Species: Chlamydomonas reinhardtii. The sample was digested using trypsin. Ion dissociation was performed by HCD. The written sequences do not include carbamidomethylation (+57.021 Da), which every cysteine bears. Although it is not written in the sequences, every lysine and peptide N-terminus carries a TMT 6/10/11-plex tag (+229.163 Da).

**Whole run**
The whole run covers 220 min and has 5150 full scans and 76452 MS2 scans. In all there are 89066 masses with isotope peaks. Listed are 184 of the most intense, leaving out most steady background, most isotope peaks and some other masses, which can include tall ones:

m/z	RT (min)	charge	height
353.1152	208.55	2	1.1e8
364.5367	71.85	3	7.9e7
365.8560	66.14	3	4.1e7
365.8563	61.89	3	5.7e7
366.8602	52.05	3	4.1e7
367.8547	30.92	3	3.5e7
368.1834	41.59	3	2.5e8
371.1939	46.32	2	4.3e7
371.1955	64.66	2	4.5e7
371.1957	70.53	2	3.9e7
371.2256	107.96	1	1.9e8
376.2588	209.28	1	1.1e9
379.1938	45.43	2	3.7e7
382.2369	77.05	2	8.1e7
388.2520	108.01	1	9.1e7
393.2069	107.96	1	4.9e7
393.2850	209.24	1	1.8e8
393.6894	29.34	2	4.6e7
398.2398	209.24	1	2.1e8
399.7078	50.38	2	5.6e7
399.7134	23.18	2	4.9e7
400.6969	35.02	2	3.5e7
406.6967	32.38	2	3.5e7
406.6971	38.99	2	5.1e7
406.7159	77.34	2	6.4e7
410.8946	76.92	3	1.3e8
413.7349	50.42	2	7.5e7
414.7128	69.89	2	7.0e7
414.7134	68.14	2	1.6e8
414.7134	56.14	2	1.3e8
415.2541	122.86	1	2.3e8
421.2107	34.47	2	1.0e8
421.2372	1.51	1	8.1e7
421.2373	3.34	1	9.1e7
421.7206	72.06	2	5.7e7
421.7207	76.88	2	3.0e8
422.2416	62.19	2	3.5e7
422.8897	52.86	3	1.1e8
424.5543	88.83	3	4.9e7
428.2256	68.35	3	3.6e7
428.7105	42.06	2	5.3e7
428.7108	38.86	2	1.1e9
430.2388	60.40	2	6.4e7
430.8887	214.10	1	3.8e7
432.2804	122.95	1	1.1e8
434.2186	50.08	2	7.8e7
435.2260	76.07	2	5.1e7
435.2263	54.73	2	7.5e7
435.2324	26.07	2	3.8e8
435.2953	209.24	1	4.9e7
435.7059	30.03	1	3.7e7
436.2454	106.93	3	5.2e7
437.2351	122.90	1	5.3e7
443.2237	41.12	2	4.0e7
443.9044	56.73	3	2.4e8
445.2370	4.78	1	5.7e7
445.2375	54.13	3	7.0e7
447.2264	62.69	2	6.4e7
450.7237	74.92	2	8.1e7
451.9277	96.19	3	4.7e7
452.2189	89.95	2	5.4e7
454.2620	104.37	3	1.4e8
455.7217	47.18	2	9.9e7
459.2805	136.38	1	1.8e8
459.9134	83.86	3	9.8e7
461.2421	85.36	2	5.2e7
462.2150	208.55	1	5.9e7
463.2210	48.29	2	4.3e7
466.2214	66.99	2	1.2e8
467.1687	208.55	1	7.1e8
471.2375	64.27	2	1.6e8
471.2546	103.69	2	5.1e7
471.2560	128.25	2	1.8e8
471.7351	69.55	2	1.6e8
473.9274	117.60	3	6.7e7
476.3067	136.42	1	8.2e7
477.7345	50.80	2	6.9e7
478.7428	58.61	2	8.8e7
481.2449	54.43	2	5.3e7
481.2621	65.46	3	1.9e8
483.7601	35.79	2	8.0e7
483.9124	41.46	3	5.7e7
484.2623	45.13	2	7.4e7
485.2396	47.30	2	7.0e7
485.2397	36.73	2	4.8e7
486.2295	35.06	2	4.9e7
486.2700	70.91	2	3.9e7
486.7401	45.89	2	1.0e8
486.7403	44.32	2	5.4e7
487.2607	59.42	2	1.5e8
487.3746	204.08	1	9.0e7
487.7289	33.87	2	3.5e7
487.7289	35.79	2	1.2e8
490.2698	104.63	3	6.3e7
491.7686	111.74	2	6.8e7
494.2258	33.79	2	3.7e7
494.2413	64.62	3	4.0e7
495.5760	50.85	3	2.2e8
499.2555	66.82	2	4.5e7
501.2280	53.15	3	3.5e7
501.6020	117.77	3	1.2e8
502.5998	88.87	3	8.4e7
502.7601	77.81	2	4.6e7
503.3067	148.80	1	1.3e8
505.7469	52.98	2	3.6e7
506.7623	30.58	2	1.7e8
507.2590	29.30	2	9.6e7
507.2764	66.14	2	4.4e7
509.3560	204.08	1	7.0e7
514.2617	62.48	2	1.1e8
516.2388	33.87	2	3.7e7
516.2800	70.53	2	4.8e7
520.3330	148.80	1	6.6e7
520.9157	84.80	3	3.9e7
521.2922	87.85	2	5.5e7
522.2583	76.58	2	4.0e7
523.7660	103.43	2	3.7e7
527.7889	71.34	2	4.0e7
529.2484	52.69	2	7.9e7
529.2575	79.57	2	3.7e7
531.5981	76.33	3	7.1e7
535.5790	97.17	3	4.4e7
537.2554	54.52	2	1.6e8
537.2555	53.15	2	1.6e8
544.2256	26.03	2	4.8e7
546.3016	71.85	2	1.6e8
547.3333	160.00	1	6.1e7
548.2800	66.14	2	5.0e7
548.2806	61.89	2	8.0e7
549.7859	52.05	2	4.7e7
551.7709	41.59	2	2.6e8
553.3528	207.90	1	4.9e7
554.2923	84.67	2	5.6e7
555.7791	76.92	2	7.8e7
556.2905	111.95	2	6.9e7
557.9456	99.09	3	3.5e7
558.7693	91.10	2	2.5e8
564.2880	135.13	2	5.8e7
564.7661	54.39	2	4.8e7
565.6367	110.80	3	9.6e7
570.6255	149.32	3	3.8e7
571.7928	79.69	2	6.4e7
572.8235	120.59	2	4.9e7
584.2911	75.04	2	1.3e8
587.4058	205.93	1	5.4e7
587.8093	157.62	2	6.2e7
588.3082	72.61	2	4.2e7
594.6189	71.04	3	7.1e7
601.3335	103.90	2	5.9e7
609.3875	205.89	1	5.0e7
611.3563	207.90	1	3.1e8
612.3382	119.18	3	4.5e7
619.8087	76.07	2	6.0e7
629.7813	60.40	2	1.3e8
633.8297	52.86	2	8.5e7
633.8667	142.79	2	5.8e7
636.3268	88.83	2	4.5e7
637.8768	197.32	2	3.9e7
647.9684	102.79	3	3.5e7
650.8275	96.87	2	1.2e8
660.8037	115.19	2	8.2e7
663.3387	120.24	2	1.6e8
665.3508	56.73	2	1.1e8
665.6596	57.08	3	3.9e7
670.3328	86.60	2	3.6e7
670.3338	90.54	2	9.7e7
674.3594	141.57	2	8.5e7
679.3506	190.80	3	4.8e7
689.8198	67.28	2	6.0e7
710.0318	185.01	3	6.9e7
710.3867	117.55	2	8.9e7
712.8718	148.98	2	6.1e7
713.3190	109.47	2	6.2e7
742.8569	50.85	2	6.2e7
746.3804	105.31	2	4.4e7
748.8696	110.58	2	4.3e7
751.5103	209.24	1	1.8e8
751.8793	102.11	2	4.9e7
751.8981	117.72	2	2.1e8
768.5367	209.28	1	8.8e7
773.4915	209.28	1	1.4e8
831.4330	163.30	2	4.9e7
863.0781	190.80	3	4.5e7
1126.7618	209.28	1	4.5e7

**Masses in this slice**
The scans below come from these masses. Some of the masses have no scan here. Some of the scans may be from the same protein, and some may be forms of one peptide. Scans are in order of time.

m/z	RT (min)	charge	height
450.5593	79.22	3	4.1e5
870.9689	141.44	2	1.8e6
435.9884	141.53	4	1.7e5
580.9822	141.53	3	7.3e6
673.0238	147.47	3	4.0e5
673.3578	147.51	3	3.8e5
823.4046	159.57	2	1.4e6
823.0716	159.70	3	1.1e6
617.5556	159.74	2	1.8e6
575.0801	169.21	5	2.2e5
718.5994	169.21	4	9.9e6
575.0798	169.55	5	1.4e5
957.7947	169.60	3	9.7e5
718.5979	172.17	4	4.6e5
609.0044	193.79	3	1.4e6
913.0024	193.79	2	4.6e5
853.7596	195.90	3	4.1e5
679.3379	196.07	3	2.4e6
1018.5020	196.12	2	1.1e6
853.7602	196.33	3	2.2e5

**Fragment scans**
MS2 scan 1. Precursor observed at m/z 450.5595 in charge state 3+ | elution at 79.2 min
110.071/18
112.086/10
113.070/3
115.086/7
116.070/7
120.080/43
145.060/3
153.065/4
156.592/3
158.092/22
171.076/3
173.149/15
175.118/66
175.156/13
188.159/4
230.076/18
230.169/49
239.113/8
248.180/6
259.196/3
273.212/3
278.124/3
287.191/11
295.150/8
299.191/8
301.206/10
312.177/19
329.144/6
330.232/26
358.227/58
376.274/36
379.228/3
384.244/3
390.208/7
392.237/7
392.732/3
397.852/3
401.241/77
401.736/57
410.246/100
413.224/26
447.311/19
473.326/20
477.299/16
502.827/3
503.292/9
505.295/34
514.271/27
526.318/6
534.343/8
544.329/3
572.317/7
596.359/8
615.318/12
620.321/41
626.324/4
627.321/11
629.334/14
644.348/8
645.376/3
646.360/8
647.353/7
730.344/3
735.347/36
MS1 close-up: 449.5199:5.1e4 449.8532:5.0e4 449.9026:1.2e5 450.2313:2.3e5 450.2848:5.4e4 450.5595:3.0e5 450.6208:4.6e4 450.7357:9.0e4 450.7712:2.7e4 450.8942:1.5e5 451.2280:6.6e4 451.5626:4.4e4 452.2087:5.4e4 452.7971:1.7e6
Top hit: GAFDDTTTHR
Estimated confidence: 0.99
Peak identities: 110.07 (H immonium) | 112.09 (R-NH3 immonium) | 120.08 (F immonium) | 156.59 (y2²⁺) | 158.09 (y1-NH3) | 175.12 (y1) | 230.17 (cleaved tag) | 239.11 (internal TH) | 259.20 (a1) | 287.19 (b1) | 295.15 (y2-NH3) | 312.18 (y2) | 330.23 (a2) | 358.23 (b2) | 413.22 (y3) | 477.30 (a3) | 505.30 (b3) | 514.27 (y4) | 615.32 (y5) | 620.32 (b4) | 730.34 (y6) | 735.35 (b5)

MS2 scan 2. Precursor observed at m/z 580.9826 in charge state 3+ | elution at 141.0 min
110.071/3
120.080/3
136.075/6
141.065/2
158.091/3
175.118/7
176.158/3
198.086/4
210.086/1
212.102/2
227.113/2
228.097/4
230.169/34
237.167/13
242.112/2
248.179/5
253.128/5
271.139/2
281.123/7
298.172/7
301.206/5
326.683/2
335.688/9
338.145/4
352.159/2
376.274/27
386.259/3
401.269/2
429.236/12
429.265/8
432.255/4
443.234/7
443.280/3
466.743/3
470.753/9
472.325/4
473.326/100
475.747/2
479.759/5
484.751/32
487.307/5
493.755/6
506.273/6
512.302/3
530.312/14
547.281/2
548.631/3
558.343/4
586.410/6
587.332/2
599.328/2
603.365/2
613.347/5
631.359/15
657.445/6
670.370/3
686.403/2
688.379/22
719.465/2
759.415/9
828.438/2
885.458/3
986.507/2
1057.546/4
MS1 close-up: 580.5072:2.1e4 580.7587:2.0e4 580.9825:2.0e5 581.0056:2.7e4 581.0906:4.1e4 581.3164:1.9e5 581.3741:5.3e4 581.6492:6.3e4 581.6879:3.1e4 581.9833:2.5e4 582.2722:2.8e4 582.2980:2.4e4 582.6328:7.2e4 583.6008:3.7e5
Top hit: AGATTGAS[Phospho]GTALPK
Estimated confidence: 0.95
Peak identities: 230.17 (cleaved tag) | 237.17 (y2²⁺) | 301.21 (b1) | 376.27 (y1) | 401.27 (a3) | 429.27 (b3) | 473.33 (y2) | 512.30 (b4-H2O) | 530.31 (b4) | 586.41 (y3) | 603.37 (a5) | 613.35 (b5-H2O) | 631.36 (b5) | 657.45 (y4) | 670.37 (b6-H2O) | 688.38 (b6) | 759.42 (b7) | 828.44 (b8-H3PO4) | 885.46 (b9-H3PO4) | 986.51 (b10-H3PO4) | 1057.55 (b11-H3PO4)

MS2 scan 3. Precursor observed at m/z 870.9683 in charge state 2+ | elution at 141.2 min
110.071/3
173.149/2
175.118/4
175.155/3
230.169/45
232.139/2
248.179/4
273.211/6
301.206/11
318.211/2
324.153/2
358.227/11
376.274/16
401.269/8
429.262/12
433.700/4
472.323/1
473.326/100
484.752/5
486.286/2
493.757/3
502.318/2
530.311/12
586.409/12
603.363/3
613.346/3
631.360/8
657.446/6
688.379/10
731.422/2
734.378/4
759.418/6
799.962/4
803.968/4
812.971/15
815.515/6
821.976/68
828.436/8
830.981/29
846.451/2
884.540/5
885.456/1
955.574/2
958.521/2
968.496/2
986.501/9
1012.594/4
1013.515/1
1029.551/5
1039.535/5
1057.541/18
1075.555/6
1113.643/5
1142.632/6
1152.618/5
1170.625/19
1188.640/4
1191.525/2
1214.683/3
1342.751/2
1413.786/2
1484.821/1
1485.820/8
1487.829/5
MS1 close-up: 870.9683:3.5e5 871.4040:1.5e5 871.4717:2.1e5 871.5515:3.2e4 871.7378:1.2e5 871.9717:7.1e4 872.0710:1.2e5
Same neutral mass as scan 2, at another charge and at about the same time. The peaks in common include scan 2's b4, b5, b6, b7, y1, y2, y3 and y4.
Top hit: AGATTGAS[Phospho]GTALPK
Estimated confidence: 0.85
Runners-up: AGATTGASGT[Phospho]ALPK (prob. 0.10)
Positional isomers that this scan does not fully resolve.
Peak identities under the best match: 230.17 (cleaved tag) | 273.21 (a1) | 301.21 (b1) | 358.23 (b2) | 376.27 (y1) | 401.27 (a3) | 429.26 (b3) | 473.33 (y2) | 502.32 (a4) | 530.31 (b4) | 586.41 (y3) | 603.36 (a5) | 613.35 (b5-H2O) | 631.36 (b5) | 657.45 (y4) | 688.38 (b6) | 731.42 (a7) | 759.42 (b7) | 815.52 (y6) | 821.98 (prec-H3PO4²⁺) | 828.44 (b8-H3PO4) | 884.54 (y7-H3PO4) | 885.46 (b9-H3PO4) | 955.57 (y8-H3PO4) | 986.50 (b10-H3PO4) | 1012.59 (y9-H3PO4) | 1057.54 (b11-H3PO4) | 1113.64 (y10-H3PO4) | 1170.63 (b12-H3PO4) | 1214.68 (y11-H3PO4) | 1342.75 (y13-H3PO4)

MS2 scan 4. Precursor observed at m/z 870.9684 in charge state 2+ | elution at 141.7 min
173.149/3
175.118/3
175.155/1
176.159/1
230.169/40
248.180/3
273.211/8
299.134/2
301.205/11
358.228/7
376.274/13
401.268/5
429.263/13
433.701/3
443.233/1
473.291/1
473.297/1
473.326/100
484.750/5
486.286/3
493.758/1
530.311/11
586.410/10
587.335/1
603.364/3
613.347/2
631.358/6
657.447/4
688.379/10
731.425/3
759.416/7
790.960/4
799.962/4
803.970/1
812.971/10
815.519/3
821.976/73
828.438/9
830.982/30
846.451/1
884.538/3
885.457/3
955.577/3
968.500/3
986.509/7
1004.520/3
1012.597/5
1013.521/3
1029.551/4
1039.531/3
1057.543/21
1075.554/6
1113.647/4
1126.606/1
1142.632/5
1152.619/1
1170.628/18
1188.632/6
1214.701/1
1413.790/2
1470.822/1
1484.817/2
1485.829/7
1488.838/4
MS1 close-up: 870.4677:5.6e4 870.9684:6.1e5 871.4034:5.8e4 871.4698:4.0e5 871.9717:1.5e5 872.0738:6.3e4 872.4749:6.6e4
Same precursor as scan 3. The peaks in common include that scan's b5, b6, b7, y1, y2, y3, y4 and y6.
Top hit: AGATTGAS[Phospho]GTALPK
Estimated confidence: 0.80
Runners-up: AGATTGASGT[Phospho]ALPK (prob. 0.15)
Positional isomers that this scan does not fully resolve.
Peak identities under the best match: 230.17 (cleaved tag) | 273.21 (a1) | 301.21 (b1) | 358.23 (b2) | 376.27 (y1) | 401.27 (a3) | 429.26 (b3) | 473.33 (y2) | 530.31 (b4) | 586.41 (y3) | 603.36 (a5) | 613.35 (b5-H2O) | 631.36 (b5) | 657.45 (y4) | 688.38 (b6) | 731.43 (a7) | 759.42 (b7) | 815.52 (y6) | 821.98 (prec-H3PO4²⁺) | 828.44 (b8-H3PO4) | 884.54 (y7-H3PO4) | 885.46 (b9-H3PO4) | 955.58 (y8-H3PO4) | 986.51 (b10-H3PO4) | 1012.60 (y9-H3PO4) | 1057.54 (b11-H3PO4) | 1113.65 (y10-H3PO4) | 1170.63 (b12-H3PO4)

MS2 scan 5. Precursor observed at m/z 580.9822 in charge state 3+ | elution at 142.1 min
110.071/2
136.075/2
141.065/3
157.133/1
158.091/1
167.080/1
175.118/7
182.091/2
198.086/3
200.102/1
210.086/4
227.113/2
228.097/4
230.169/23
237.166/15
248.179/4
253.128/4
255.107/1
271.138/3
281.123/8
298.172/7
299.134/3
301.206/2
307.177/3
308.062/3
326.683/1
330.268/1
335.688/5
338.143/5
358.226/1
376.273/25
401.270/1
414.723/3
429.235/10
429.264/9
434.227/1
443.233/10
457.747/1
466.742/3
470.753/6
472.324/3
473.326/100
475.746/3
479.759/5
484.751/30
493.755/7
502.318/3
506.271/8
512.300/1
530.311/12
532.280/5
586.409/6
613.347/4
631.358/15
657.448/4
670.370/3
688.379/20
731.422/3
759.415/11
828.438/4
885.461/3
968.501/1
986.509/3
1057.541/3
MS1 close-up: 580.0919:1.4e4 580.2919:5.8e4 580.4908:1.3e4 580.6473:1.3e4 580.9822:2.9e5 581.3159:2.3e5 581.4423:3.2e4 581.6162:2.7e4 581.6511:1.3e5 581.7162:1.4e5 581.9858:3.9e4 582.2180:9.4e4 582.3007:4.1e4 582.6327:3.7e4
The same precursor as scan 2. Recurring here: that scan's b5, b6, b7, y1, y2, y2²⁺, y3 and y4.
Top hit: AGATTGAS[Phospho]GTALPK
Estimated confidence: 0.98
Peak identities: 230.17 (cleaved tag) | 237.17 (y2²⁺) | 301.21 (b1) | 358.23 (b2) | 376.27 (y1) | 401.27 (a3) | 429.26 (b3) | 473.33 (y2) | 502.32 (a4) | 512.30 (b4-H2O) | 530.31 (b4) | 586.41 (y3) | 613.35 (b5-H2O) | 631.36 (b5) | 657.45 (y4) | 670.37 (b6-H2O) | 688.38 (b6) | 731.42 (a7) | 759.42 (b7) | 828.44 (b8-H3PO4) | 885.46 (b9-H3PO4) | 986.51 (b10-H3PO4) | 1057.54 (b11-H3PO4)

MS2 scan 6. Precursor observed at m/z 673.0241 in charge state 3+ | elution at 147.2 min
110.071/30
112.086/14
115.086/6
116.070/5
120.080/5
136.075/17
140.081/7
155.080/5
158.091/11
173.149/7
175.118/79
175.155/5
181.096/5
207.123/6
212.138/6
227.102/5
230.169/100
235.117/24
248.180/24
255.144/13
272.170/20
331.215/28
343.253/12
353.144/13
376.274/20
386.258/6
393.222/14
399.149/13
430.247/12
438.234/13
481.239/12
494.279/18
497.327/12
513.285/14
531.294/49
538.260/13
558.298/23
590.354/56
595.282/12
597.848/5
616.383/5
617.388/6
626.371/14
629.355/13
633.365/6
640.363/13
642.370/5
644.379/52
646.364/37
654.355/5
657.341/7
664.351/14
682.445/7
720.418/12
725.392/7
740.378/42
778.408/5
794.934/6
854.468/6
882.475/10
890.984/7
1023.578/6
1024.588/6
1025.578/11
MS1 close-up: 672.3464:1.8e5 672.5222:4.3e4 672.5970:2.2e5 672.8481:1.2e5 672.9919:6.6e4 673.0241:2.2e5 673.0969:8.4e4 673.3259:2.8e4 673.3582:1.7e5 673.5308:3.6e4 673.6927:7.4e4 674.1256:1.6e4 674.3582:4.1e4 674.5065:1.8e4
Top hit: TYYT[Phospho]PKAVGPPER
Estimated confidence: 0.95
Peak identities: 112.09 (R-NH3 immonium) | 136.08 (Y immonium) | 158.09 (y1-NH3) | 175.12 (y1) | 230.17 (cleaved tag) | 331.22 (b1) | 481.24 (y4-NH3) | 494.28 (b2) | 538.26 (y5-NH3) | 590.35 (y9²⁺) | 597.85 (b6-H3PO4²⁺) | 633.37 (b7-H3PO4²⁺) | 640.36 (prec-H3PO4³⁺) | 654.36 (y6) | 657.34 (b3) | 682.45 (internal PKAVG) | 725.39 (y7) | 740.38 (b4-H3PO4) | 794.93 (y12-H3PO4²⁺)

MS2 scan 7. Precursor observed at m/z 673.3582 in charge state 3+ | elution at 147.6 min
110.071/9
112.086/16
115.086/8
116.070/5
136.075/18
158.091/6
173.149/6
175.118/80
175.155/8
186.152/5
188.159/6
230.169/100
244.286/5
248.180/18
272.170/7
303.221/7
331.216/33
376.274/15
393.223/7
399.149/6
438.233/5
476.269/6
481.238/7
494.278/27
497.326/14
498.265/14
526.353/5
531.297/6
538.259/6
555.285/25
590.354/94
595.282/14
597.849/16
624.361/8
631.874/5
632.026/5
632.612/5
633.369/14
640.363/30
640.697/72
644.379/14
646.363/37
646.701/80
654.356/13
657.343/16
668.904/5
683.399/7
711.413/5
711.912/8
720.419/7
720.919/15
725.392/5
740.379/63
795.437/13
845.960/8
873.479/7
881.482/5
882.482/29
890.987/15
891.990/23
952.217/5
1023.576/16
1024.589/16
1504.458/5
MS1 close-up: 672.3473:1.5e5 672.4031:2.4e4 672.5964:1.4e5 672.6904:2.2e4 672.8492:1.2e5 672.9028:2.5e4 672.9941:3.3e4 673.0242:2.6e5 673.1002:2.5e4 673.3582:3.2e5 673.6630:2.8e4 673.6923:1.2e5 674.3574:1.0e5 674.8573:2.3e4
Top hit: TYYT[Phospho]PKAVGPPER via the M+1 peak
Estimated confidence: 0.99
Peak identities: 112.09 (R-NH3 immonium) | 136.08 (Y immonium) | 158.09 (y1-NH3) | 175.12 (y1) | 230.17 (cleaved tag) | 303.22 (a1) | 331.22 (b1) | 476.27 (b2-H2O) | 481.24 (y4-NH3) | 494.28 (b2) | 498.27 (y4) | 526.35 (internal PKA) | 538.26 (y5-NH3) | 555.29 (y5) | 590.35 (y9²⁺) | 597.85 (b6-H3PO4²⁺) | 631.87 (y10-H3PO4²⁺) | 633.37 (b7-H3PO4²⁺) | 640.36 (prec-H3PO4³⁺) | 640.70 (prec-H3PO4³⁺ iso1) | 654.36 (y6) | 657.34 (b3) | 711.41 (b9-H3PO4²⁺) | 711.91 (b9-H3PO4²⁺ iso1) | 725.39 (y7) | 740.38 (b4-H3PO4)

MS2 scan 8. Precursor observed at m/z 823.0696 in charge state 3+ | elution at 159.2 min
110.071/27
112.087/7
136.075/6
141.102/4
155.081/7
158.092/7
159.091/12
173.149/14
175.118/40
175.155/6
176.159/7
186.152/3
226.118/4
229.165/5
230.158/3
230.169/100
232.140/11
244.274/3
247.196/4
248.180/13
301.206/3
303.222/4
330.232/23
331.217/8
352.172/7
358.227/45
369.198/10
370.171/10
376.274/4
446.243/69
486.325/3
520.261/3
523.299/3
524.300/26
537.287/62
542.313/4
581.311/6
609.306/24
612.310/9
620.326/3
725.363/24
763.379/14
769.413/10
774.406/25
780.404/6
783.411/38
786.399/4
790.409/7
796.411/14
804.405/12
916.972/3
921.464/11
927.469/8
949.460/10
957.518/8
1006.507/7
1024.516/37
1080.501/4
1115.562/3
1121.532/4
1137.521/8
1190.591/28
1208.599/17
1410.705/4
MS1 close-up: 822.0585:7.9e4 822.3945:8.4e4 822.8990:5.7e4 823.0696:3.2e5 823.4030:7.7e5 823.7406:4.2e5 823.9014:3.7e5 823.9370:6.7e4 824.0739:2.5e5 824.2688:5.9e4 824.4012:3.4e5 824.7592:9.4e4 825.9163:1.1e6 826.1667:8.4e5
Top hit: TDYPGWMGAKPST[Phospho]PAHGR
Estimated confidence: 0.95
Peak identities: 110.07 (H immonium) | 112.09 (R-NH3 immonium) | 136.08 (Y immonium) | 155.08 (internal PG) | 158.09 (y1-NH3) | 159.09 (W immonium) | 175.12 (y1) | 230.17 (cleaved tag) | 232.14 (y2) | 303.22 (a1) | 331.22 (b1) | 352.17 (y3-NH3) | 369.20 (y3) | 446.24 (b2) | 486.33 (internal GAK) | 520.26 (y5-NH3) | 537.29 (y5) | 581.31 (a3) | 609.31 (b3) | 620.33 (y6-H3PO4) | 763.38 (b5) | 774.41 (b10-H2O²⁺) | 783.41 (b10²⁺) | 790.41 (prec-H3PO4³⁺) | 804.41 (y8-H3PO4) | 916.97 (b13-H3PO4²⁺) | 921.46 (a6) | 949.46 (b6) | 1080.50 (b7) | 1137.52 (b8)

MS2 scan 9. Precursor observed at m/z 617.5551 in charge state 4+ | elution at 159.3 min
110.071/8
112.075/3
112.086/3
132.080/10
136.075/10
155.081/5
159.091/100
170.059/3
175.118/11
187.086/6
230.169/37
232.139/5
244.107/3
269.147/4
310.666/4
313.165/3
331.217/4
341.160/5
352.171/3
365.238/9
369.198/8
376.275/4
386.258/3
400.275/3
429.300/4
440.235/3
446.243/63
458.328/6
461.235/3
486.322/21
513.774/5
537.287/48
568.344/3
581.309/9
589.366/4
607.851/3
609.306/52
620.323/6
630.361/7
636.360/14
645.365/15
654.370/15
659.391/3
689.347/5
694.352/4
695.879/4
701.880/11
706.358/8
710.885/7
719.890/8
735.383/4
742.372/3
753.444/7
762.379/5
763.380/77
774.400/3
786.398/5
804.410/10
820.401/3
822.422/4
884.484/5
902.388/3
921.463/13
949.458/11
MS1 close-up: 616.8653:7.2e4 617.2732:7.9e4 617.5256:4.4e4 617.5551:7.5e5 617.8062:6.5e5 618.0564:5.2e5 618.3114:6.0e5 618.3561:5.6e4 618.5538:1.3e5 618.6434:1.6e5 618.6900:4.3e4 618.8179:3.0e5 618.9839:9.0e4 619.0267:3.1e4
The same neutral mass as scan 8, in a different charge state and at about the same time. The peaks in common include scan 8's b2, b3, b5, b6, y1, y2, y3 and y5.
Top hit: TDYPGWMGAKPST[Phospho]PAHGR
Estimated confidence: 0.98
Peak identities: 110.07 (H immonium) | 112.09 (R-NH3 immonium) | 136.08 (Y immonium) | 155.08 (internal PG) | 159.09 (W immonium) | 175.12 (y1) | 230.17 (cleaved tag) | 232.14 (y2) | 244.11 (internal GW) | 269.15 (y5²⁺) | 310.67 (y6-H3PO4²⁺) | 331.22 (b1) | 341.16 (internal PGW) | 352.17 (y3-NH3) | 369.20 (y3) | 429.30 (internal AK) | 440.24 (y4) | 446.24 (b2) | 486.32 (internal GAK) | 537.29 (y5) | 581.31 (a3) | 609.31 (b3) | 620.32 (y6-H3PO4) | 645.37 (y11-H3PO4²⁺) | 694.35 (y11²⁺) | 706.36 (b4) | 710.89 (y12-H3PO4²⁺) | 735.38 (a5) | 763.38 (b5) | 774.40 (b10-H2O²⁺) | 804.41 (y8-H3PO4) | 902.39 (y8) | 921.46 (a6) | 949.46 (b6)

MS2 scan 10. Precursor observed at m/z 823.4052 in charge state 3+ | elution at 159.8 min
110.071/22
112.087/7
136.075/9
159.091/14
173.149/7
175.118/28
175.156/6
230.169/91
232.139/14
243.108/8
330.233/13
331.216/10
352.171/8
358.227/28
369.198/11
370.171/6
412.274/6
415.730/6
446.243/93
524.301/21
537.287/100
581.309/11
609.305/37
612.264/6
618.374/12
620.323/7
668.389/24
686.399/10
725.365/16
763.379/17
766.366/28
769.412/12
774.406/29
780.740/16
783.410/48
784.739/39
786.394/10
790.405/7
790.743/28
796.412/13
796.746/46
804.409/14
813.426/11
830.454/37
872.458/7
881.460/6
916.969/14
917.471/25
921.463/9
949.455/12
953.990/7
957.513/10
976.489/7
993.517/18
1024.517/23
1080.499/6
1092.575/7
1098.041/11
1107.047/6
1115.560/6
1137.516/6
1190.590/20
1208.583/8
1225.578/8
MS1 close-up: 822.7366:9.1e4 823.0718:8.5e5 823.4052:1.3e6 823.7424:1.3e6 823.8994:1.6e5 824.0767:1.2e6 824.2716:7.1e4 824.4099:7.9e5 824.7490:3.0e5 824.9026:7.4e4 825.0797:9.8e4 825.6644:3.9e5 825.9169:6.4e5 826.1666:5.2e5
Top hit: TDYPGWMGAKPST[Phospho]PAHGR via the M+1 peak
Estimated confidence: 0.98
Peak identities: 110.07 (H immonium) | 112.09 (R-NH3 immonium) | 136.08 (Y immonium) | 159.09 (W immonium) | 175.12 (y1) | 230.17 (cleaved tag) | 232.14 (y2) | 331.22 (b1) | 352.17 (y3-NH3) | 369.20 (y3) | 446.24 (b2) | 537.29 (y5) | 581.31 (a3) | 609.31 (b3) | 620.32 (y6-H3PO4) | 763.38 (b5) | 774.41 (b10-H2O²⁺) | 783.41 (b10²⁺) | 790.41 (prec-H3PO4³⁺) | 790.74 (prec-H3PO4³⁺ iso1) | 804.41 (y8-H3PO4) | 916.97 (b13-H3PO4²⁺) | 917.47 (b13-H3PO4²⁺ iso1) | 921.46 (a6) | 949.46 (b6) | 1080.50 (b7) | 1137.52 (b8)

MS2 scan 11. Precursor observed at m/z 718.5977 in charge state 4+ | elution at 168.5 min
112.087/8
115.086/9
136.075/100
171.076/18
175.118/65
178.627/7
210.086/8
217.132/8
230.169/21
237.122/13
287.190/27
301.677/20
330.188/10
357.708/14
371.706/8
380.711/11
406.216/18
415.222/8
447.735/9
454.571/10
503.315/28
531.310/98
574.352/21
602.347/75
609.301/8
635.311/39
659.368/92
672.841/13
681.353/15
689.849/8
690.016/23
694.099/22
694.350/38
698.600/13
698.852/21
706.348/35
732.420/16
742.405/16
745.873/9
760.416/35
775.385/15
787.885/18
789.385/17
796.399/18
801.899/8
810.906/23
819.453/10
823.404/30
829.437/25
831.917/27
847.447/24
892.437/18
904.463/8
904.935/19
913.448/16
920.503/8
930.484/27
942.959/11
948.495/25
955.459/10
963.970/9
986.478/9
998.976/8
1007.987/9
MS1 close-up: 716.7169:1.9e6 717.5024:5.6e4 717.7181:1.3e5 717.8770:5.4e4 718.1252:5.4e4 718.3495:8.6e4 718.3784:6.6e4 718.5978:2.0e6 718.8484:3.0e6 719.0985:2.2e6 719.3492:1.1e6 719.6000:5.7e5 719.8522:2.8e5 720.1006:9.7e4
Top hit: GPFAGTSTYATEYRPRT[Phospho]APAYER
Estimated confidence: 0.99
Peak identities: 112.09 (R-NH3 immonium) | 136.08 (Y immonium) | 175.12 (y1) | 230.17 (cleaved tag) | 287.19 (b1) | 503.32 (a3) | 531.31 (b3) | 574.35 (a4) | 602.35 (b4) | 635.31 (y5) | 659.37 (b5) | 681.35 (y11-H3PO4²⁺) | 694.10 (prec-H3PO4⁴⁺) | 694.35 (prec-H3PO4⁴⁺ iso1) | 706.35 (y6) | 732.42 (a6) | 742.41 (b6-H2O) | 745.87 (y12-H3PO4²⁺) | 760.42 (b6) | 789.39 (y7-H3PO4) | 796.40 (y13-H3PO4²⁺) | 819.45 (a7) | 829.44 (b7-H2O) | 831.92 (y14-H3PO4²⁺) | 847.45 (b7) | 913.45 (y15-H3PO4²⁺) | 920.50 (a8) | 930.48 (b8-H2O) | 948.50 (b8) | 963.97 (y16-H3PO4²⁺)

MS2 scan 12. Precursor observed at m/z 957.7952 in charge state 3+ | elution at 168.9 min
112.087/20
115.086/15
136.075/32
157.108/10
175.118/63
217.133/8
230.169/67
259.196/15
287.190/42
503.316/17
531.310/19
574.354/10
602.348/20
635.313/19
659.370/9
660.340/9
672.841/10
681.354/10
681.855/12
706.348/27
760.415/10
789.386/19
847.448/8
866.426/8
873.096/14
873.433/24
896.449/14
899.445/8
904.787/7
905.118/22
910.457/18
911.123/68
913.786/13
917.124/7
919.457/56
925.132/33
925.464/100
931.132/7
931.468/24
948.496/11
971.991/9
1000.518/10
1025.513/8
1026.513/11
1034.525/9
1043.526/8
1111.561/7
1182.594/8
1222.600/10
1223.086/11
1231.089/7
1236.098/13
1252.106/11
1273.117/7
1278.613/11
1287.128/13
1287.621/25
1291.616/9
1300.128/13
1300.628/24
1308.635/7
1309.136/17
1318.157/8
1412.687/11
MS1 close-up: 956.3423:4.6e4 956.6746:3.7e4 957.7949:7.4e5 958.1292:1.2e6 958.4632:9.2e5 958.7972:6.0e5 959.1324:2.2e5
The same neutral mass as scan 11, at another charge and at about the same time. The peaks in common include that scan's b4, b5, b6, b7, b8, y1, y5 and y6.
Top hit: GPFAGTSTYATEYRPRT[Phospho]APAYER
Estimated confidence: 0.98
Peak identities: 112.09 (R-NH3 immonium) | 136.08 (Y immonium) | 157.11 (y1-H2O) | 175.12 (y1) | 230.17 (cleaved tag) | 259.20 (a1) | 287.19 (b1) | 503.32 (a3) | 531.31 (b3) | 574.35 (a4) | 602.35 (b4) | 635.31 (y5) | 659.37 (b5) | 681.35 (y11-H3PO4²⁺) | 681.86 (y11-H3PO4²⁺ iso1) | 706.35 (y6) | 760.42 (b6) | 789.39 (y7-H3PO4) | 847.45 (b7) | 866.43 (b14²⁺) | 925.13 (prec-H3PO4³⁺) | 925.46 (prec-H3PO4³⁺ iso1) | 948.50 (b8) | 1034.53 (b17-H3PO4²⁺) | 1111.56 (b9) | 1182.59 (b10) | 1278.61 (y10-H2O) | 1300.13 (b22-H3PO4²⁺) | 1300.63 (b22-H3PO4²⁺ iso1) | 1412.69 (b12)

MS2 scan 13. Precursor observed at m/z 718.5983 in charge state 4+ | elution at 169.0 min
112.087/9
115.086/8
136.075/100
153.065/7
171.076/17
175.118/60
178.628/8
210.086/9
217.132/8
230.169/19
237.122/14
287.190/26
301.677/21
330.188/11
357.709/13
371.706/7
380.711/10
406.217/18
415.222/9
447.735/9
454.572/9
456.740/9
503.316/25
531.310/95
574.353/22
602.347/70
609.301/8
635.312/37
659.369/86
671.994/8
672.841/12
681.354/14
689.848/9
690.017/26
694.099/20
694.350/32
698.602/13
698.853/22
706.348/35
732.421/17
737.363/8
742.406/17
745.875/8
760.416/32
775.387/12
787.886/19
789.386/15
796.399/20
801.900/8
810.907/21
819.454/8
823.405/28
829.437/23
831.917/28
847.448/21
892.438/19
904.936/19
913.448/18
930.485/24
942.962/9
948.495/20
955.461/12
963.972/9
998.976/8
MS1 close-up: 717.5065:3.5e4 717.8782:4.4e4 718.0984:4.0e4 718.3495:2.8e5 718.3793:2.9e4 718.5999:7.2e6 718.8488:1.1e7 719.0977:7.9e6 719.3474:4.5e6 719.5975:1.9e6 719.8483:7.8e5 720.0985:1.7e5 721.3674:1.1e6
Same neutral mass as scan 12, in a different charge state and at about the same time. Shared peaks include scan 12's b4, b5, b6, b7, b8, y1, y5 and y6.
Top hit: GPFAGTSTYATEYRPRT[Phospho]APAYER
Estimated confidence: 0.99
Peak identities: 112.09 (R-NH3 immonium) | 136.08 (Y immonium) | 175.12 (y1) | 230.17 (cleaved tag) | 287.19 (b1) | 503.32 (a3) | 531.31 (b3) | 574.35 (a4) | 602.35 (b4) | 635.31 (y5) | 659.37 (b5) | 681.35 (y11-H3PO4²⁺) | 694.10 (prec-H3PO4⁴⁺) | 694.35 (prec-H3PO4⁴⁺ iso1) | 706.35 (y6) | 732.42 (a6) | 742.41 (b6-H2O) | 745.88 (y12-H3PO4²⁺) | 760.42 (b6) | 789.39 (y7-H3PO4) | 796.40 (y13-H3PO4²⁺) | 819.45 (a7) | 829.44 (b7-H2O) | 831.92 (y14-H3PO4²⁺) | 847.45 (b7) | 913.45 (y15-H3PO4²⁺) | 930.49 (b8-H2O) | 948.50 (b8) | 963.97 (y16-H3PO4²⁺)

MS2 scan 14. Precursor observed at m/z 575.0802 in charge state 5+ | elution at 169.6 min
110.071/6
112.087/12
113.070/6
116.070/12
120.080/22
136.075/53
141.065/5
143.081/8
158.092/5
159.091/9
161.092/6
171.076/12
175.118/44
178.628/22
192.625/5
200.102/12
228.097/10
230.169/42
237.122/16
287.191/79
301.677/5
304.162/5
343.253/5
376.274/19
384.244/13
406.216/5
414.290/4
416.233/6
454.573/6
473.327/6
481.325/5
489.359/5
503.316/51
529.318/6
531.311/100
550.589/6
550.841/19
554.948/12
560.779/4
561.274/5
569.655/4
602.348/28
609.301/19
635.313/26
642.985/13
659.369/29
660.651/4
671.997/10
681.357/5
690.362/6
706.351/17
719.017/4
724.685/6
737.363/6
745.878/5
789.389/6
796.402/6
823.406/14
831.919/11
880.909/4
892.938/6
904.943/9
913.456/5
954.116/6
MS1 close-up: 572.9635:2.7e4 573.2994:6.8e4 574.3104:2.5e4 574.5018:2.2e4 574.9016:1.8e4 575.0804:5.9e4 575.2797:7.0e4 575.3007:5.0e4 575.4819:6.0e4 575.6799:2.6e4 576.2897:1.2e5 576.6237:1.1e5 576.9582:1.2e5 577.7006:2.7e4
Same neutral mass as scan 13, at another charge. Shared peaks include that scan's b1, b3, b4, b5, y1, y5 and y6.
Top hit: GPFAGTSTYATEYRPRT[Phospho]APAYER
Estimated confidence: 0.90
Runners-up: GPFAGTSTYAT[Phospho]EYRPRTAPAYER (prob. 0.05)
Positional isomers that this scan does not fully resolve.
Peak identities under the best match: 112.09 (R-NH3 immonium) | 120.08 (F immonium) | 136.08 (Y immonium) | 158.09 (y1-NH3) | 175.12 (y1) | 230.17 (cleaved tag) | 287.19 (b1) | 304.16 (y2) | 384.24 (b2) | 503.32 (a3) | 531.31 (b3) | 602.35 (b4) | 635.31 (y5) | 659.37 (b5) | 681.36 (y11-H3PO4²⁺) | 706.35 (y6) | 745.88 (y12-H3PO4²⁺) | 789.39 (y7-H3PO4) | 796.40 (y13-H3PO4²⁺) | 831.92 (y14-H3PO4²⁺) | 880.91 (y14²⁺) | 913.46 (y15-H3PO4²⁺)

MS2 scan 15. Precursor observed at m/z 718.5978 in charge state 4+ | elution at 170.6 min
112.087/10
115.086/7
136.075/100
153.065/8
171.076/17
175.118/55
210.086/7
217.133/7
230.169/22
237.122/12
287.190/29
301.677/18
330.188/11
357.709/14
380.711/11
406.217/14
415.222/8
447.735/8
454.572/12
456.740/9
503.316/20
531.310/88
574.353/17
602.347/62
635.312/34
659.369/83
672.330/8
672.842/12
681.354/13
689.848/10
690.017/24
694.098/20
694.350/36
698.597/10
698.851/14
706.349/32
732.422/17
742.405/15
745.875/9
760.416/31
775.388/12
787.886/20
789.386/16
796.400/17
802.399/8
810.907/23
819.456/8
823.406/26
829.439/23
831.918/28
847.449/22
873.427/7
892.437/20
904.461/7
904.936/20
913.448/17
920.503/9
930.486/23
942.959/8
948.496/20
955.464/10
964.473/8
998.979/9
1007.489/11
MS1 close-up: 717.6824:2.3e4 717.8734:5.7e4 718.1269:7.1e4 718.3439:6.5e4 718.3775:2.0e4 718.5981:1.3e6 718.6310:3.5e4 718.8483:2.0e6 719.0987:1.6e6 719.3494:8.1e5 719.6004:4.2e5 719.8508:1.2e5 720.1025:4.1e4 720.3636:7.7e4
Same precursor as scan 11, but 2 min later. Recurring here: scan 11's b4, b5, b6, b7, b8, y1, y5 and y6.
Top hit: GPFAGTSTYATEYRPRT[Phospho]APAYER
Estimated confidence: 0.99
Peak identities: 112.09 (R-NH3 immonium) | 136.08 (Y immonium) | 175.12 (y1) | 230.17 (cleaved tag) | 287.19 (b1) | 503.32 (a3) | 531.31 (b3) | 574.35 (a4) | 602.35 (b4) | 635.31 (y5) | 659.37 (b5) | 681.35 (y11-H3PO4²⁺) | 694.10 (prec-H3PO4⁴⁺) | 694.35 (prec-H3PO4⁴⁺ iso1) | 706.35 (y6) | 732.42 (a6) | 742.41 (b6-H2O) | 745.88 (y12-H3PO4²⁺) | 760.42 (b6) | 789.39 (y7-H3PO4) | 796.40 (y13-H3PO4²⁺) | 819.46 (a7) | 829.44 (b7-H2O) | 831.92 (y14-H3PO4²⁺) | 847.45 (b7) | 913.45 (y15-H3PO4²⁺) | 920.50 (a8) | 930.49 (b8-H2O) | 948.50 (b8) | 1007.49 (y17-H3PO4²⁺)

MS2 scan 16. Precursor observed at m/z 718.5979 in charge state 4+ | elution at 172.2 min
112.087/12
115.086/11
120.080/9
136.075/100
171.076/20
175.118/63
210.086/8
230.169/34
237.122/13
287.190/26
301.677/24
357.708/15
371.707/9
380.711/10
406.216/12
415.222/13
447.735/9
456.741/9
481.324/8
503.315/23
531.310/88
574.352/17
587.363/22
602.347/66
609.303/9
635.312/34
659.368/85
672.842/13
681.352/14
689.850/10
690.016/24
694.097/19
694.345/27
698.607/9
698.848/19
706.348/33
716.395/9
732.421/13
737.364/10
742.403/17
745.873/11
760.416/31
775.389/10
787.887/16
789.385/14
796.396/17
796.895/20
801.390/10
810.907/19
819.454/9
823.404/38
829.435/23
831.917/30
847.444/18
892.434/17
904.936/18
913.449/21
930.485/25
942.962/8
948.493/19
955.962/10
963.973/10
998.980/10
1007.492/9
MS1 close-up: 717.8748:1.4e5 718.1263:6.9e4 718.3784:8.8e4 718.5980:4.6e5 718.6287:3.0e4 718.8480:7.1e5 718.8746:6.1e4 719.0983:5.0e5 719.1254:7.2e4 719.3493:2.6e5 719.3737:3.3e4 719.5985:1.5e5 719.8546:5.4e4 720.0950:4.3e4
Same precursor as scan 15, but 2 min later. Recurring here: that scan's b4, b5, b6, b7, b8, y1, y5 and y6.
Top hit: GPFAGTSTYATEYRPRT[Phospho]APAYER
Estimated confidence: 0.99
Peak identities: 112.09 (R-NH3 immonium) | 120.08 (F immonium) | 136.08 (Y immonium) | 175.12 (y1) | 230.17 (cleaved tag) | 287.19 (b1) | 503.32 (a3) | 531.31 (b3) | 574.35 (a4) | 602.35 (b4) | 635.31 (y5) | 659.37 (b5) | 681.35 (y11-H3PO4²⁺) | 694.10 (prec-H3PO4⁴⁺) | 694.35 (prec-H3PO4⁴⁺ iso1) | 706.35 (y6) | 732.42 (a6) | 742.40 (b6-H2O) | 745.87 (y12-H3PO4²⁺) | 760.42 (b6) | 789.39 (y7-H3PO4) | 796.40 (y13-H3PO4²⁺) | 796.90 (y13-H3PO4²⁺ iso1) | 819.45 (a7) | 829.44 (b7-H2O) | 831.92 (y14-H3PO4²⁺) | 847.44 (b7) | 913.45 (y15-H3PO4²⁺) | 930.49 (b8-H2O) | 948.49 (b8) | 963.97 (y16-H3PO4²⁺) | 1007.49 (y17-H3PO4²⁺)

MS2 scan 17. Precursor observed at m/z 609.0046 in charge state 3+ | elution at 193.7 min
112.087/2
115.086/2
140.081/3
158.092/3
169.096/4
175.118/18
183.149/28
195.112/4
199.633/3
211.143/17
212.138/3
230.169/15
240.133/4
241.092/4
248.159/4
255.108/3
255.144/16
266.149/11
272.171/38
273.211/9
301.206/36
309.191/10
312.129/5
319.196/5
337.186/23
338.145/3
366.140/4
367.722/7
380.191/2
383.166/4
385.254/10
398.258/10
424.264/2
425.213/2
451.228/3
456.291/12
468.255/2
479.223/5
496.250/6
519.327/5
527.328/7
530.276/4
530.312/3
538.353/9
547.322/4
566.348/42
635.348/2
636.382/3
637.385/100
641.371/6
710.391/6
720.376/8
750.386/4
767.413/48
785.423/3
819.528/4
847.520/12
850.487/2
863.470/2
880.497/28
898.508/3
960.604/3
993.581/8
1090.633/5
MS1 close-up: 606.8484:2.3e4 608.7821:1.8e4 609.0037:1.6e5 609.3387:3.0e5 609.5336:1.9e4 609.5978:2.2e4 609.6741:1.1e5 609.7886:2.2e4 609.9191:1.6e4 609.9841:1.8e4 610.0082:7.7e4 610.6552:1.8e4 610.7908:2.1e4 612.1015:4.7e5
Top hit: APPAAPLLGS[Phospho]NAALPR
Estimated confidence: 0.99
Peak identities: 112.09 (R-NH3 immonium) | 158.09 (y1-NH3) | 169.10 (internal PA) | 175.12 (y1) | 183.15 (internal PL-CO) | 195.11 (internal PP) | 211.14 (internal PL) | 230.17 (cleaved tag) | 240.13 (internal PAA) | 255.14 (y2-NH3) | 266.15 (internal PPA) | 272.17 (y2) | 273.21 (a1) | 301.21 (b1) | 337.19 (internal PPAA) | 385.25 (y3) | 398.26 (b2) | 456.29 (y4) | 527.33 (y5) | 538.35 (a4) | 547.32 (internal PPAAPL) | 566.35 (b4) | 637.39 (b5) | 641.37 (y6) | 710.39 (y7-H3PO4) | 767.41 (y8-H3PO4) | 819.53 (a7) | 847.52 (b7) | 880.50 (y9-H3PO4) | 960.60 (b8) | 993.58 (y10-H3PO4) | 1090.63 (y11-H3PO4)

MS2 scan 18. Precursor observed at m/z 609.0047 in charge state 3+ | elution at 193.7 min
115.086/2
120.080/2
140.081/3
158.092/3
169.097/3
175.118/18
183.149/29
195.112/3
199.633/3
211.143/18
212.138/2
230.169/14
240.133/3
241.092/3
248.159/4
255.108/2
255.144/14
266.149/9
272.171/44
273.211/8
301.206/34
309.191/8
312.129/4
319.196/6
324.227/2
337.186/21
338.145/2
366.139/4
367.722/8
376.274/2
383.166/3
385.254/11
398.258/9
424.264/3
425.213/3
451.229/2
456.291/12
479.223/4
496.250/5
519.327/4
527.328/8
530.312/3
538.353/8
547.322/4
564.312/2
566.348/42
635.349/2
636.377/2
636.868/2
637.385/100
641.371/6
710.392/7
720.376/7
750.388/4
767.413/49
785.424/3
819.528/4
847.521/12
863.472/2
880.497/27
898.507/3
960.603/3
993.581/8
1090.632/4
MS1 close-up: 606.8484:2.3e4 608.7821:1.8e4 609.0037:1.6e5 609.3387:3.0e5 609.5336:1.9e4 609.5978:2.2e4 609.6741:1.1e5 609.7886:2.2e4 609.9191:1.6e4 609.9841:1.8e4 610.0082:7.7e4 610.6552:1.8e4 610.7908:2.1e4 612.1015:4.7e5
Same precursor as scan 17 and at about the same time. The peaks in common include scan 17's b7, b8, y1, y2, y3, y4, y5 and y6.
Top hit: APPAAPLLGS[Phospho]NAALPR
Estimated confidence: 0.99
Peak identities: 158.09 (y1-NH3) | 169.10 (internal PA) | 175.12 (y1) | 183.15 (internal PL-CO) | 195.11 (internal PP) | 211.14 (internal PL) | 230.17 (cleaved tag) | 240.13 (internal PAA) | 255.14 (y2-NH3) | 266.15 (internal PPA) | 272.17 (y2) | 273.21 (a1) | 301.21 (b1) | 324.23 (internal PLL) | 337.19 (internal PPAA) | 385.25 (y3) | 398.26 (b2) | 456.29 (y4) | 527.33 (y5) | 538.35 (a4) | 547.32 (internal PPAAPL) | 566.35 (b4) | 637.39 (b5) | 641.37 (y6) | 710.39 (y7-H3PO4) | 767.41 (y8-H3PO4) | 819.53 (a7) | 847.52 (b7) | 880.50 (y9-H3PO4) | 960.60 (b8) | 993.58 (y10-H3PO4) | 1090.63 (y11-H3PO4)

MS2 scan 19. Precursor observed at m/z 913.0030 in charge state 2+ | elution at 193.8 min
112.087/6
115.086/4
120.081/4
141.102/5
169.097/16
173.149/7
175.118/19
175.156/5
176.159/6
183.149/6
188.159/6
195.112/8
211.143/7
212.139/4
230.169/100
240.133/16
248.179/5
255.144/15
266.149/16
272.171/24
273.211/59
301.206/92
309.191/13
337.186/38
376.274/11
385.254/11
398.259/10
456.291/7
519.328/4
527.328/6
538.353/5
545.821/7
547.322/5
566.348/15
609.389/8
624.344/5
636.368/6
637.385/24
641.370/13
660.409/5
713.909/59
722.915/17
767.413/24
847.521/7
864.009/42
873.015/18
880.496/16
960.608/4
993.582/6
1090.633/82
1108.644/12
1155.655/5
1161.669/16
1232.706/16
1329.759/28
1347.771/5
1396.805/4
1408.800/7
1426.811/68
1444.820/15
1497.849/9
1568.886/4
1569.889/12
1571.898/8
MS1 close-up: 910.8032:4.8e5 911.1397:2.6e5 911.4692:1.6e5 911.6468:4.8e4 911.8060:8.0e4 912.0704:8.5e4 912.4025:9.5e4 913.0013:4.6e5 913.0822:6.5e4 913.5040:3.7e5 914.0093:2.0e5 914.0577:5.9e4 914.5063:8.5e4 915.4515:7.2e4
Same neutral mass as scan 17, in a different charge state and at about the same time. The peaks in common include scan 17's b7, b8, y1, y2, y3, y4, y5 and y6.
Top hit: APPAAPLLGS[Phospho]NAALPR
Estimated confidence: 0.99
Peak identities: 112.09 (R-NH3 immonium) | 141.10 (internal PA-CO) | 169.10 (internal PA) | 175.12 (y1) | 183.15 (internal PL-CO) | 195.11 (internal PP) | 211.14 (internal PL) | 230.17 (cleaved tag) | 240.13 (internal PAA) | 255.14 (y2-NH3) | 266.15 (internal PPA) | 272.17 (y2) | 273.21 (a1) | 301.21 (b1) | 337.19 (internal PPAA) | 385.25 (y3) | 398.26 (b2) | 456.29 (y4) | 527.33 (y5) | 538.35 (a4) | 545.82 (y11-H3PO4²⁺) | 547.32 (internal PPAAPL) | 566.35 (b4) | 609.39 (a5) | 624.34 (y6-NH3) | 637.39 (b5) | 641.37 (y6) | 713.91 (y15-H3PO4²⁺) | 767.41 (y8-H3PO4) | 847.52 (b7) | 864.01 (prec-H3PO4²⁺) | 880.50 (y9-H3PO4) | 960.61 (b8) | 993.58 (y10-H3PO4) | 1090.63 (y11-H3PO4) | 1161.67 (y12-H3PO4) | 1232.71 (y13-H3PO4) | 1329.76 (y14-H3PO4) | 1426.81 (y15-H3PO4)

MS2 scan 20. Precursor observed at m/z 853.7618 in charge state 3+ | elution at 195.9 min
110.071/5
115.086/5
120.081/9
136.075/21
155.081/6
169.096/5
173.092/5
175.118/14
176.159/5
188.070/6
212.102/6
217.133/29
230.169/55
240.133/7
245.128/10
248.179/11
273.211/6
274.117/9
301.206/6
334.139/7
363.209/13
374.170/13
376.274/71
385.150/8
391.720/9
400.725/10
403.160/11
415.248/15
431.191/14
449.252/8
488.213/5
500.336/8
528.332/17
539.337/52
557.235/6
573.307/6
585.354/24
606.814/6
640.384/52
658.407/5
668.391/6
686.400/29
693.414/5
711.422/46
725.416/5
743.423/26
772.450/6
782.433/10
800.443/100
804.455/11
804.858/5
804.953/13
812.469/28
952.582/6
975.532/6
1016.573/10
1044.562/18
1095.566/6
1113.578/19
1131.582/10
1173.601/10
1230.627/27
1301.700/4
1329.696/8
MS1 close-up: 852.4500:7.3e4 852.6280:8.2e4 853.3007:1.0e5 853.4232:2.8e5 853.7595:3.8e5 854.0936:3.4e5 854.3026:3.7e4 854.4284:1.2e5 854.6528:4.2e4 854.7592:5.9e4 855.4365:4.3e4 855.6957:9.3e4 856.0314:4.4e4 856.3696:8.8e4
Top hit: ANLGTGGPFEGVSS[Phospho]YTATYK via the M+1 peak
Estimated confidence: 0.60
Runners-up: ANLGTGGPFEGVS[Phospho]SYTATYK via the M+1 peak (prob. 0.40)
Positional isomers that this scan does not fully resolve.
Peak identities under the best match: 120.08 (F immonium) | 136.08 (Y immonium) | 155.08 (internal GP) | 173.09 (internal TA) | 212.10 (internal GGP) | 217.13 (internal PF-CO) | 230.17 (cleaved tag) | 245.13 (internal PF) | 273.21 (a1) | 301.21 (b1) | 334.14 (internal FEG) | 374.17 (internal PFE) | 376.27 (y1) | 415.25 (b2) | 431.19 (internal GPFE) | 500.34 (a3) | 528.33 (b3) | 539.34 (y2) | 585.35 (b4) | 640.38 (y3) | 658.41 (a5) | 668.39 (b5-H2O) | 686.40 (b5) | 693.41 (y4-H2O) | 711.42 (y4) | 725.42 (b6-H2O) | 743.42 (b6) | 772.45 (a7) | 782.43 (b7-H2O) | 800.44 (b7) | 812.47 (y5) | 975.53 (y6) | 1016.57 (a9) | 1044.56 (b9) | 1131.58 (y8-H3PO4) | 1173.60 (b10) | 1230.63 (b11) | 1301.70 (a12) | 1329.70 (b12)

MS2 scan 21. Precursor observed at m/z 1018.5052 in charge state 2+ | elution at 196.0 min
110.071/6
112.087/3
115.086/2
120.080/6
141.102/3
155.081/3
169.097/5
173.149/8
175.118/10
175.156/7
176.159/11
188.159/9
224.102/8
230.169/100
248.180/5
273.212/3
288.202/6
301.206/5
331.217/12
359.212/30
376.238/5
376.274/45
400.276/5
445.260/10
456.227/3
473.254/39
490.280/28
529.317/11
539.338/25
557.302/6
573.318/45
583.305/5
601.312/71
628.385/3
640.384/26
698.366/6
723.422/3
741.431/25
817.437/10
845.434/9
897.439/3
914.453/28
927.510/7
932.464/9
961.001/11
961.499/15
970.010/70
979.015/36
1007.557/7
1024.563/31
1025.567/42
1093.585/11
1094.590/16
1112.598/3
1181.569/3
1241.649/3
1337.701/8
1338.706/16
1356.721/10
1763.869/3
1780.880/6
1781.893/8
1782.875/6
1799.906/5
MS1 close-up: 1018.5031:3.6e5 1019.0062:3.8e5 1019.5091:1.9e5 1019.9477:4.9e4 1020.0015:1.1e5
Top hit: ENQPFS[Phospho]PWTTYK
Estimated confidence: 0.99
Peak identities: 120.08 (F immonium) | 230.17 (cleaved tag) | 331.22 (a1) | 359.21 (b1) | 376.27 (y1) | 445.26 (a2) | 456.23 (b2-NH3) | 473.25 (b2) | 539.34 (y2) | 573.32 (a3) | 583.31 (b3-H2O) | 601.31 (b3) | 640.38 (y3) | 698.37 (b4) | 723.42 (y4-H2O) | 741.43 (y4) | 817.44 (a5) | 845.43 (b5) | 914.45 (b6-H3PO4) | 927.51 (y5) | 1024.56 (y6) | 1093.59 (y7-H3PO4) | 1337.70 (y9-H3PO4)

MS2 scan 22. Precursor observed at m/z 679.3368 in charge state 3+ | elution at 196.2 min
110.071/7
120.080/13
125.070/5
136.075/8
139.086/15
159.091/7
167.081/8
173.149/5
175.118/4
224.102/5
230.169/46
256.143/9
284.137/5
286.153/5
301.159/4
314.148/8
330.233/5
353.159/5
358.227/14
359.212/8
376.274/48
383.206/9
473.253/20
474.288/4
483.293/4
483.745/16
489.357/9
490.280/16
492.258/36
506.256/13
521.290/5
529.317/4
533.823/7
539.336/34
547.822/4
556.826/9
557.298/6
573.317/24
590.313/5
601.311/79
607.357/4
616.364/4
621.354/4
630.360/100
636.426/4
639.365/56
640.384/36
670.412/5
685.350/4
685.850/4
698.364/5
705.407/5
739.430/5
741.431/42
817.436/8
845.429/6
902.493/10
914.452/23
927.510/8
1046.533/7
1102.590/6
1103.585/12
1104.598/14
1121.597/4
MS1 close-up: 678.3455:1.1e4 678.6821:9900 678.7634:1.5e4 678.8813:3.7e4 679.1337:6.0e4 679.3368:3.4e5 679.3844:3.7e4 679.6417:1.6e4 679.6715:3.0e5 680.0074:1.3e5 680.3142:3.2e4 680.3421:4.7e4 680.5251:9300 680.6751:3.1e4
The same neutral mass as scan 21, in a different charge state and at about the same time. Shared peaks include scan 21's b3, b4, b5, y1, y2, y3, y4 and y5.
Top hit: ENQPFS[Phospho]PWTTYK
Estimated confidence: 0.99
Peak identities: 120.08 (F immonium) | 136.08 (Y immonium) | 159.09 (W immonium) | 230.17 (cleaved tag) | 359.21 (b1) | 376.27 (y1) | 473.25 (b2) | 539.34 (y2) | 573.32 (a3) | 601.31 (b3) | 640.38 (y3) | 698.36 (b4) | 741.43 (y4) | 817.44 (a5) | 845.43 (b5) | 914.45 (b6-H3PO4) | 927.51 (y5)

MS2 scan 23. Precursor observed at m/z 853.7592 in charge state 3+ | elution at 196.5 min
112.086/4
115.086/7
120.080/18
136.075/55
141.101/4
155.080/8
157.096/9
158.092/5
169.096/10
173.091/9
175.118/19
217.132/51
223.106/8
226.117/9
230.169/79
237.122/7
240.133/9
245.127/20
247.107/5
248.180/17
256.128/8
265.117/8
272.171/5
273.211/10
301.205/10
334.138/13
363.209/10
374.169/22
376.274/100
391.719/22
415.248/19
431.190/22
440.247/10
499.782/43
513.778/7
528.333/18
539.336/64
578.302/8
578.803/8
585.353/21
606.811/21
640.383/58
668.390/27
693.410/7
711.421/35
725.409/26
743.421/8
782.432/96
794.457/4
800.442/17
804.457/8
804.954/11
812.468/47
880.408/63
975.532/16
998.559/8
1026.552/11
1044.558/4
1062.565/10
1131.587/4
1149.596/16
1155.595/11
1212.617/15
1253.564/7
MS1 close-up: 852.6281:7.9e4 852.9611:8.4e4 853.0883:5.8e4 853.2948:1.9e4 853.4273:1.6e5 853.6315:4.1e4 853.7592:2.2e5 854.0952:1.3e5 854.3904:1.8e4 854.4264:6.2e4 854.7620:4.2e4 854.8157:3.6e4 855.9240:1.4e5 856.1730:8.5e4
Top hit: ANLGT[Phospho]GGPFEGVSSYTATYK via the M+1 peak
Estimated confidence: 0.99
Peak identities: 120.08 (F immonium) | 136.08 (Y immonium) | 155.08 (internal GP) | 157.10 (internal GV) | 173.09 (internal TA) | 217.13 (internal PF-CO) | 230.17 (cleaved tag) | 237.12 (internal YT-CO) | 245.13 (internal PF) | 247.11 (internal YT-H2O) | 265.12 (internal YT) | 273.21 (a1) | 301.21 (b1) | 334.14 (internal FEG) | 374.17 (internal PFE) | 376.27 (y1) | 415.25 (b2) | 431.19 (internal GPFE) | 528.33 (b3) | 539.34 (y2) | 585.35 (b4) | 640.38 (y3) | 668.39 (b5-H3PO4) | 693.41 (y4-H2O) | 711.42 (y4) | 725.41 (b6-H3PO4) | 782.43 (b7-H3PO4) | 794.46 (y5-H2O) | 812.47 (y5) | 880.41 (b7) | 975.53 (y6) | 1026.55 (b9-H3PO4) | 1044.56 (y7-H2O) | 1062.57 (y7) | 1131.59 (y8-H2O) | 1149.60 (y8) | 1155.60 (b10-H3PO4) | 1212.62 (b11-H3PO4) | 1253.56 (b10)

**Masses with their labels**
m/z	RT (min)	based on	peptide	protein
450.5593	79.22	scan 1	GAFDDTTTHR	Uncharacterized protein (A8J907)
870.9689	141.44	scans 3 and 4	AGATTGAS[Phospho]GTALPK (site uncertain)	Uncharacterized protein (A8J907)
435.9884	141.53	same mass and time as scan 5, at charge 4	AGATTGAS[Phospho]GTALPK	Uncharacterized protein (A8J907)
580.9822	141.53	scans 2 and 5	AGATTGAS[Phospho]GTALPK	Uncharacterized protein (A8J907)
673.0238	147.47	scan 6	TYYT[Phospho]PKAVGPPER	Uncharacterized protein (A8J907)
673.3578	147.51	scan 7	TYYT[Phospho]PKAVGPPER via the M+1 peak	Uncharacterized protein (A8J907)
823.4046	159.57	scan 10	TDYPGWMGAKPST[Phospho]PAHGR via the M+1 peak	Uncharacterized protein (A8J907)
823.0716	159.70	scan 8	TDYPGWMGAKPST[Phospho]PAHGR	Uncharacterized protein (A8J907)
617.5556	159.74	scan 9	TDYPGWMGAKPST[Phospho]PAHGR	Uncharacterized protein (A8J907)
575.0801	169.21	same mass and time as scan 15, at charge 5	GPFAGTSTYATEYRPRT[Phospho]APAYER	Uncharacterized protein (A8J907)
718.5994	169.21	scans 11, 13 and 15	GPFAGTSTYATEYRPRT[Phospho]APAYER	Uncharacterized protein (A8J907)
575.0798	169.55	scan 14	GPFAGTSTYATEYRPRT[Phospho]APAYER (site uncertain)	Uncharacterized protein (A8J907)
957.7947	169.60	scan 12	GPFAGTSTYATEYRPRT[Phospho]APAYER	Uncharacterized protein (A8J907)
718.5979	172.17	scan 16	GPFAGTSTYATEYRPRT[Phospho]APAYER	Uncharacterized protein (A8J907)
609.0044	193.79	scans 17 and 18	APPAAPLLGS[Phospho]NAALPR	Uncharacterized protein (A8J907)
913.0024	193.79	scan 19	APPAAPLLGS[Phospho]NAALPR	Uncharacterized protein (A8J907)
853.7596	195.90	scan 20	ANLGTGGPFEGVSS[Phospho]YTATYK via the M+1 peak (site uncertain)	Uncharacterized protein (A8J907)
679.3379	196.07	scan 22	ENQPFS[Phospho]PWTTYK	Uncharacterized protein (A8J907)
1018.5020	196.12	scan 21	ENQPFS[Phospho]PWTTYK	Uncharacterized protein (A8J907)
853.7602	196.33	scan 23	ANLGT[Phospho]GGPFEGVSSYTATYK via the M+1 peak	Uncharacterized protein (A8J907)

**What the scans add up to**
- Scans 1, 2, 3, 4, 5, 6, 7, 8, 9, 10, 11, 12, 13, 14, 15, 16, 17, 18, 19, 20, 21, 22 and 23: 8 peptides of Uncharacterized protein (CHLRE_06g278194v5, A8J907). These scans cover residues 60-79, 97-108, 142-159, 188-226 and 263-299 of its 457 residues.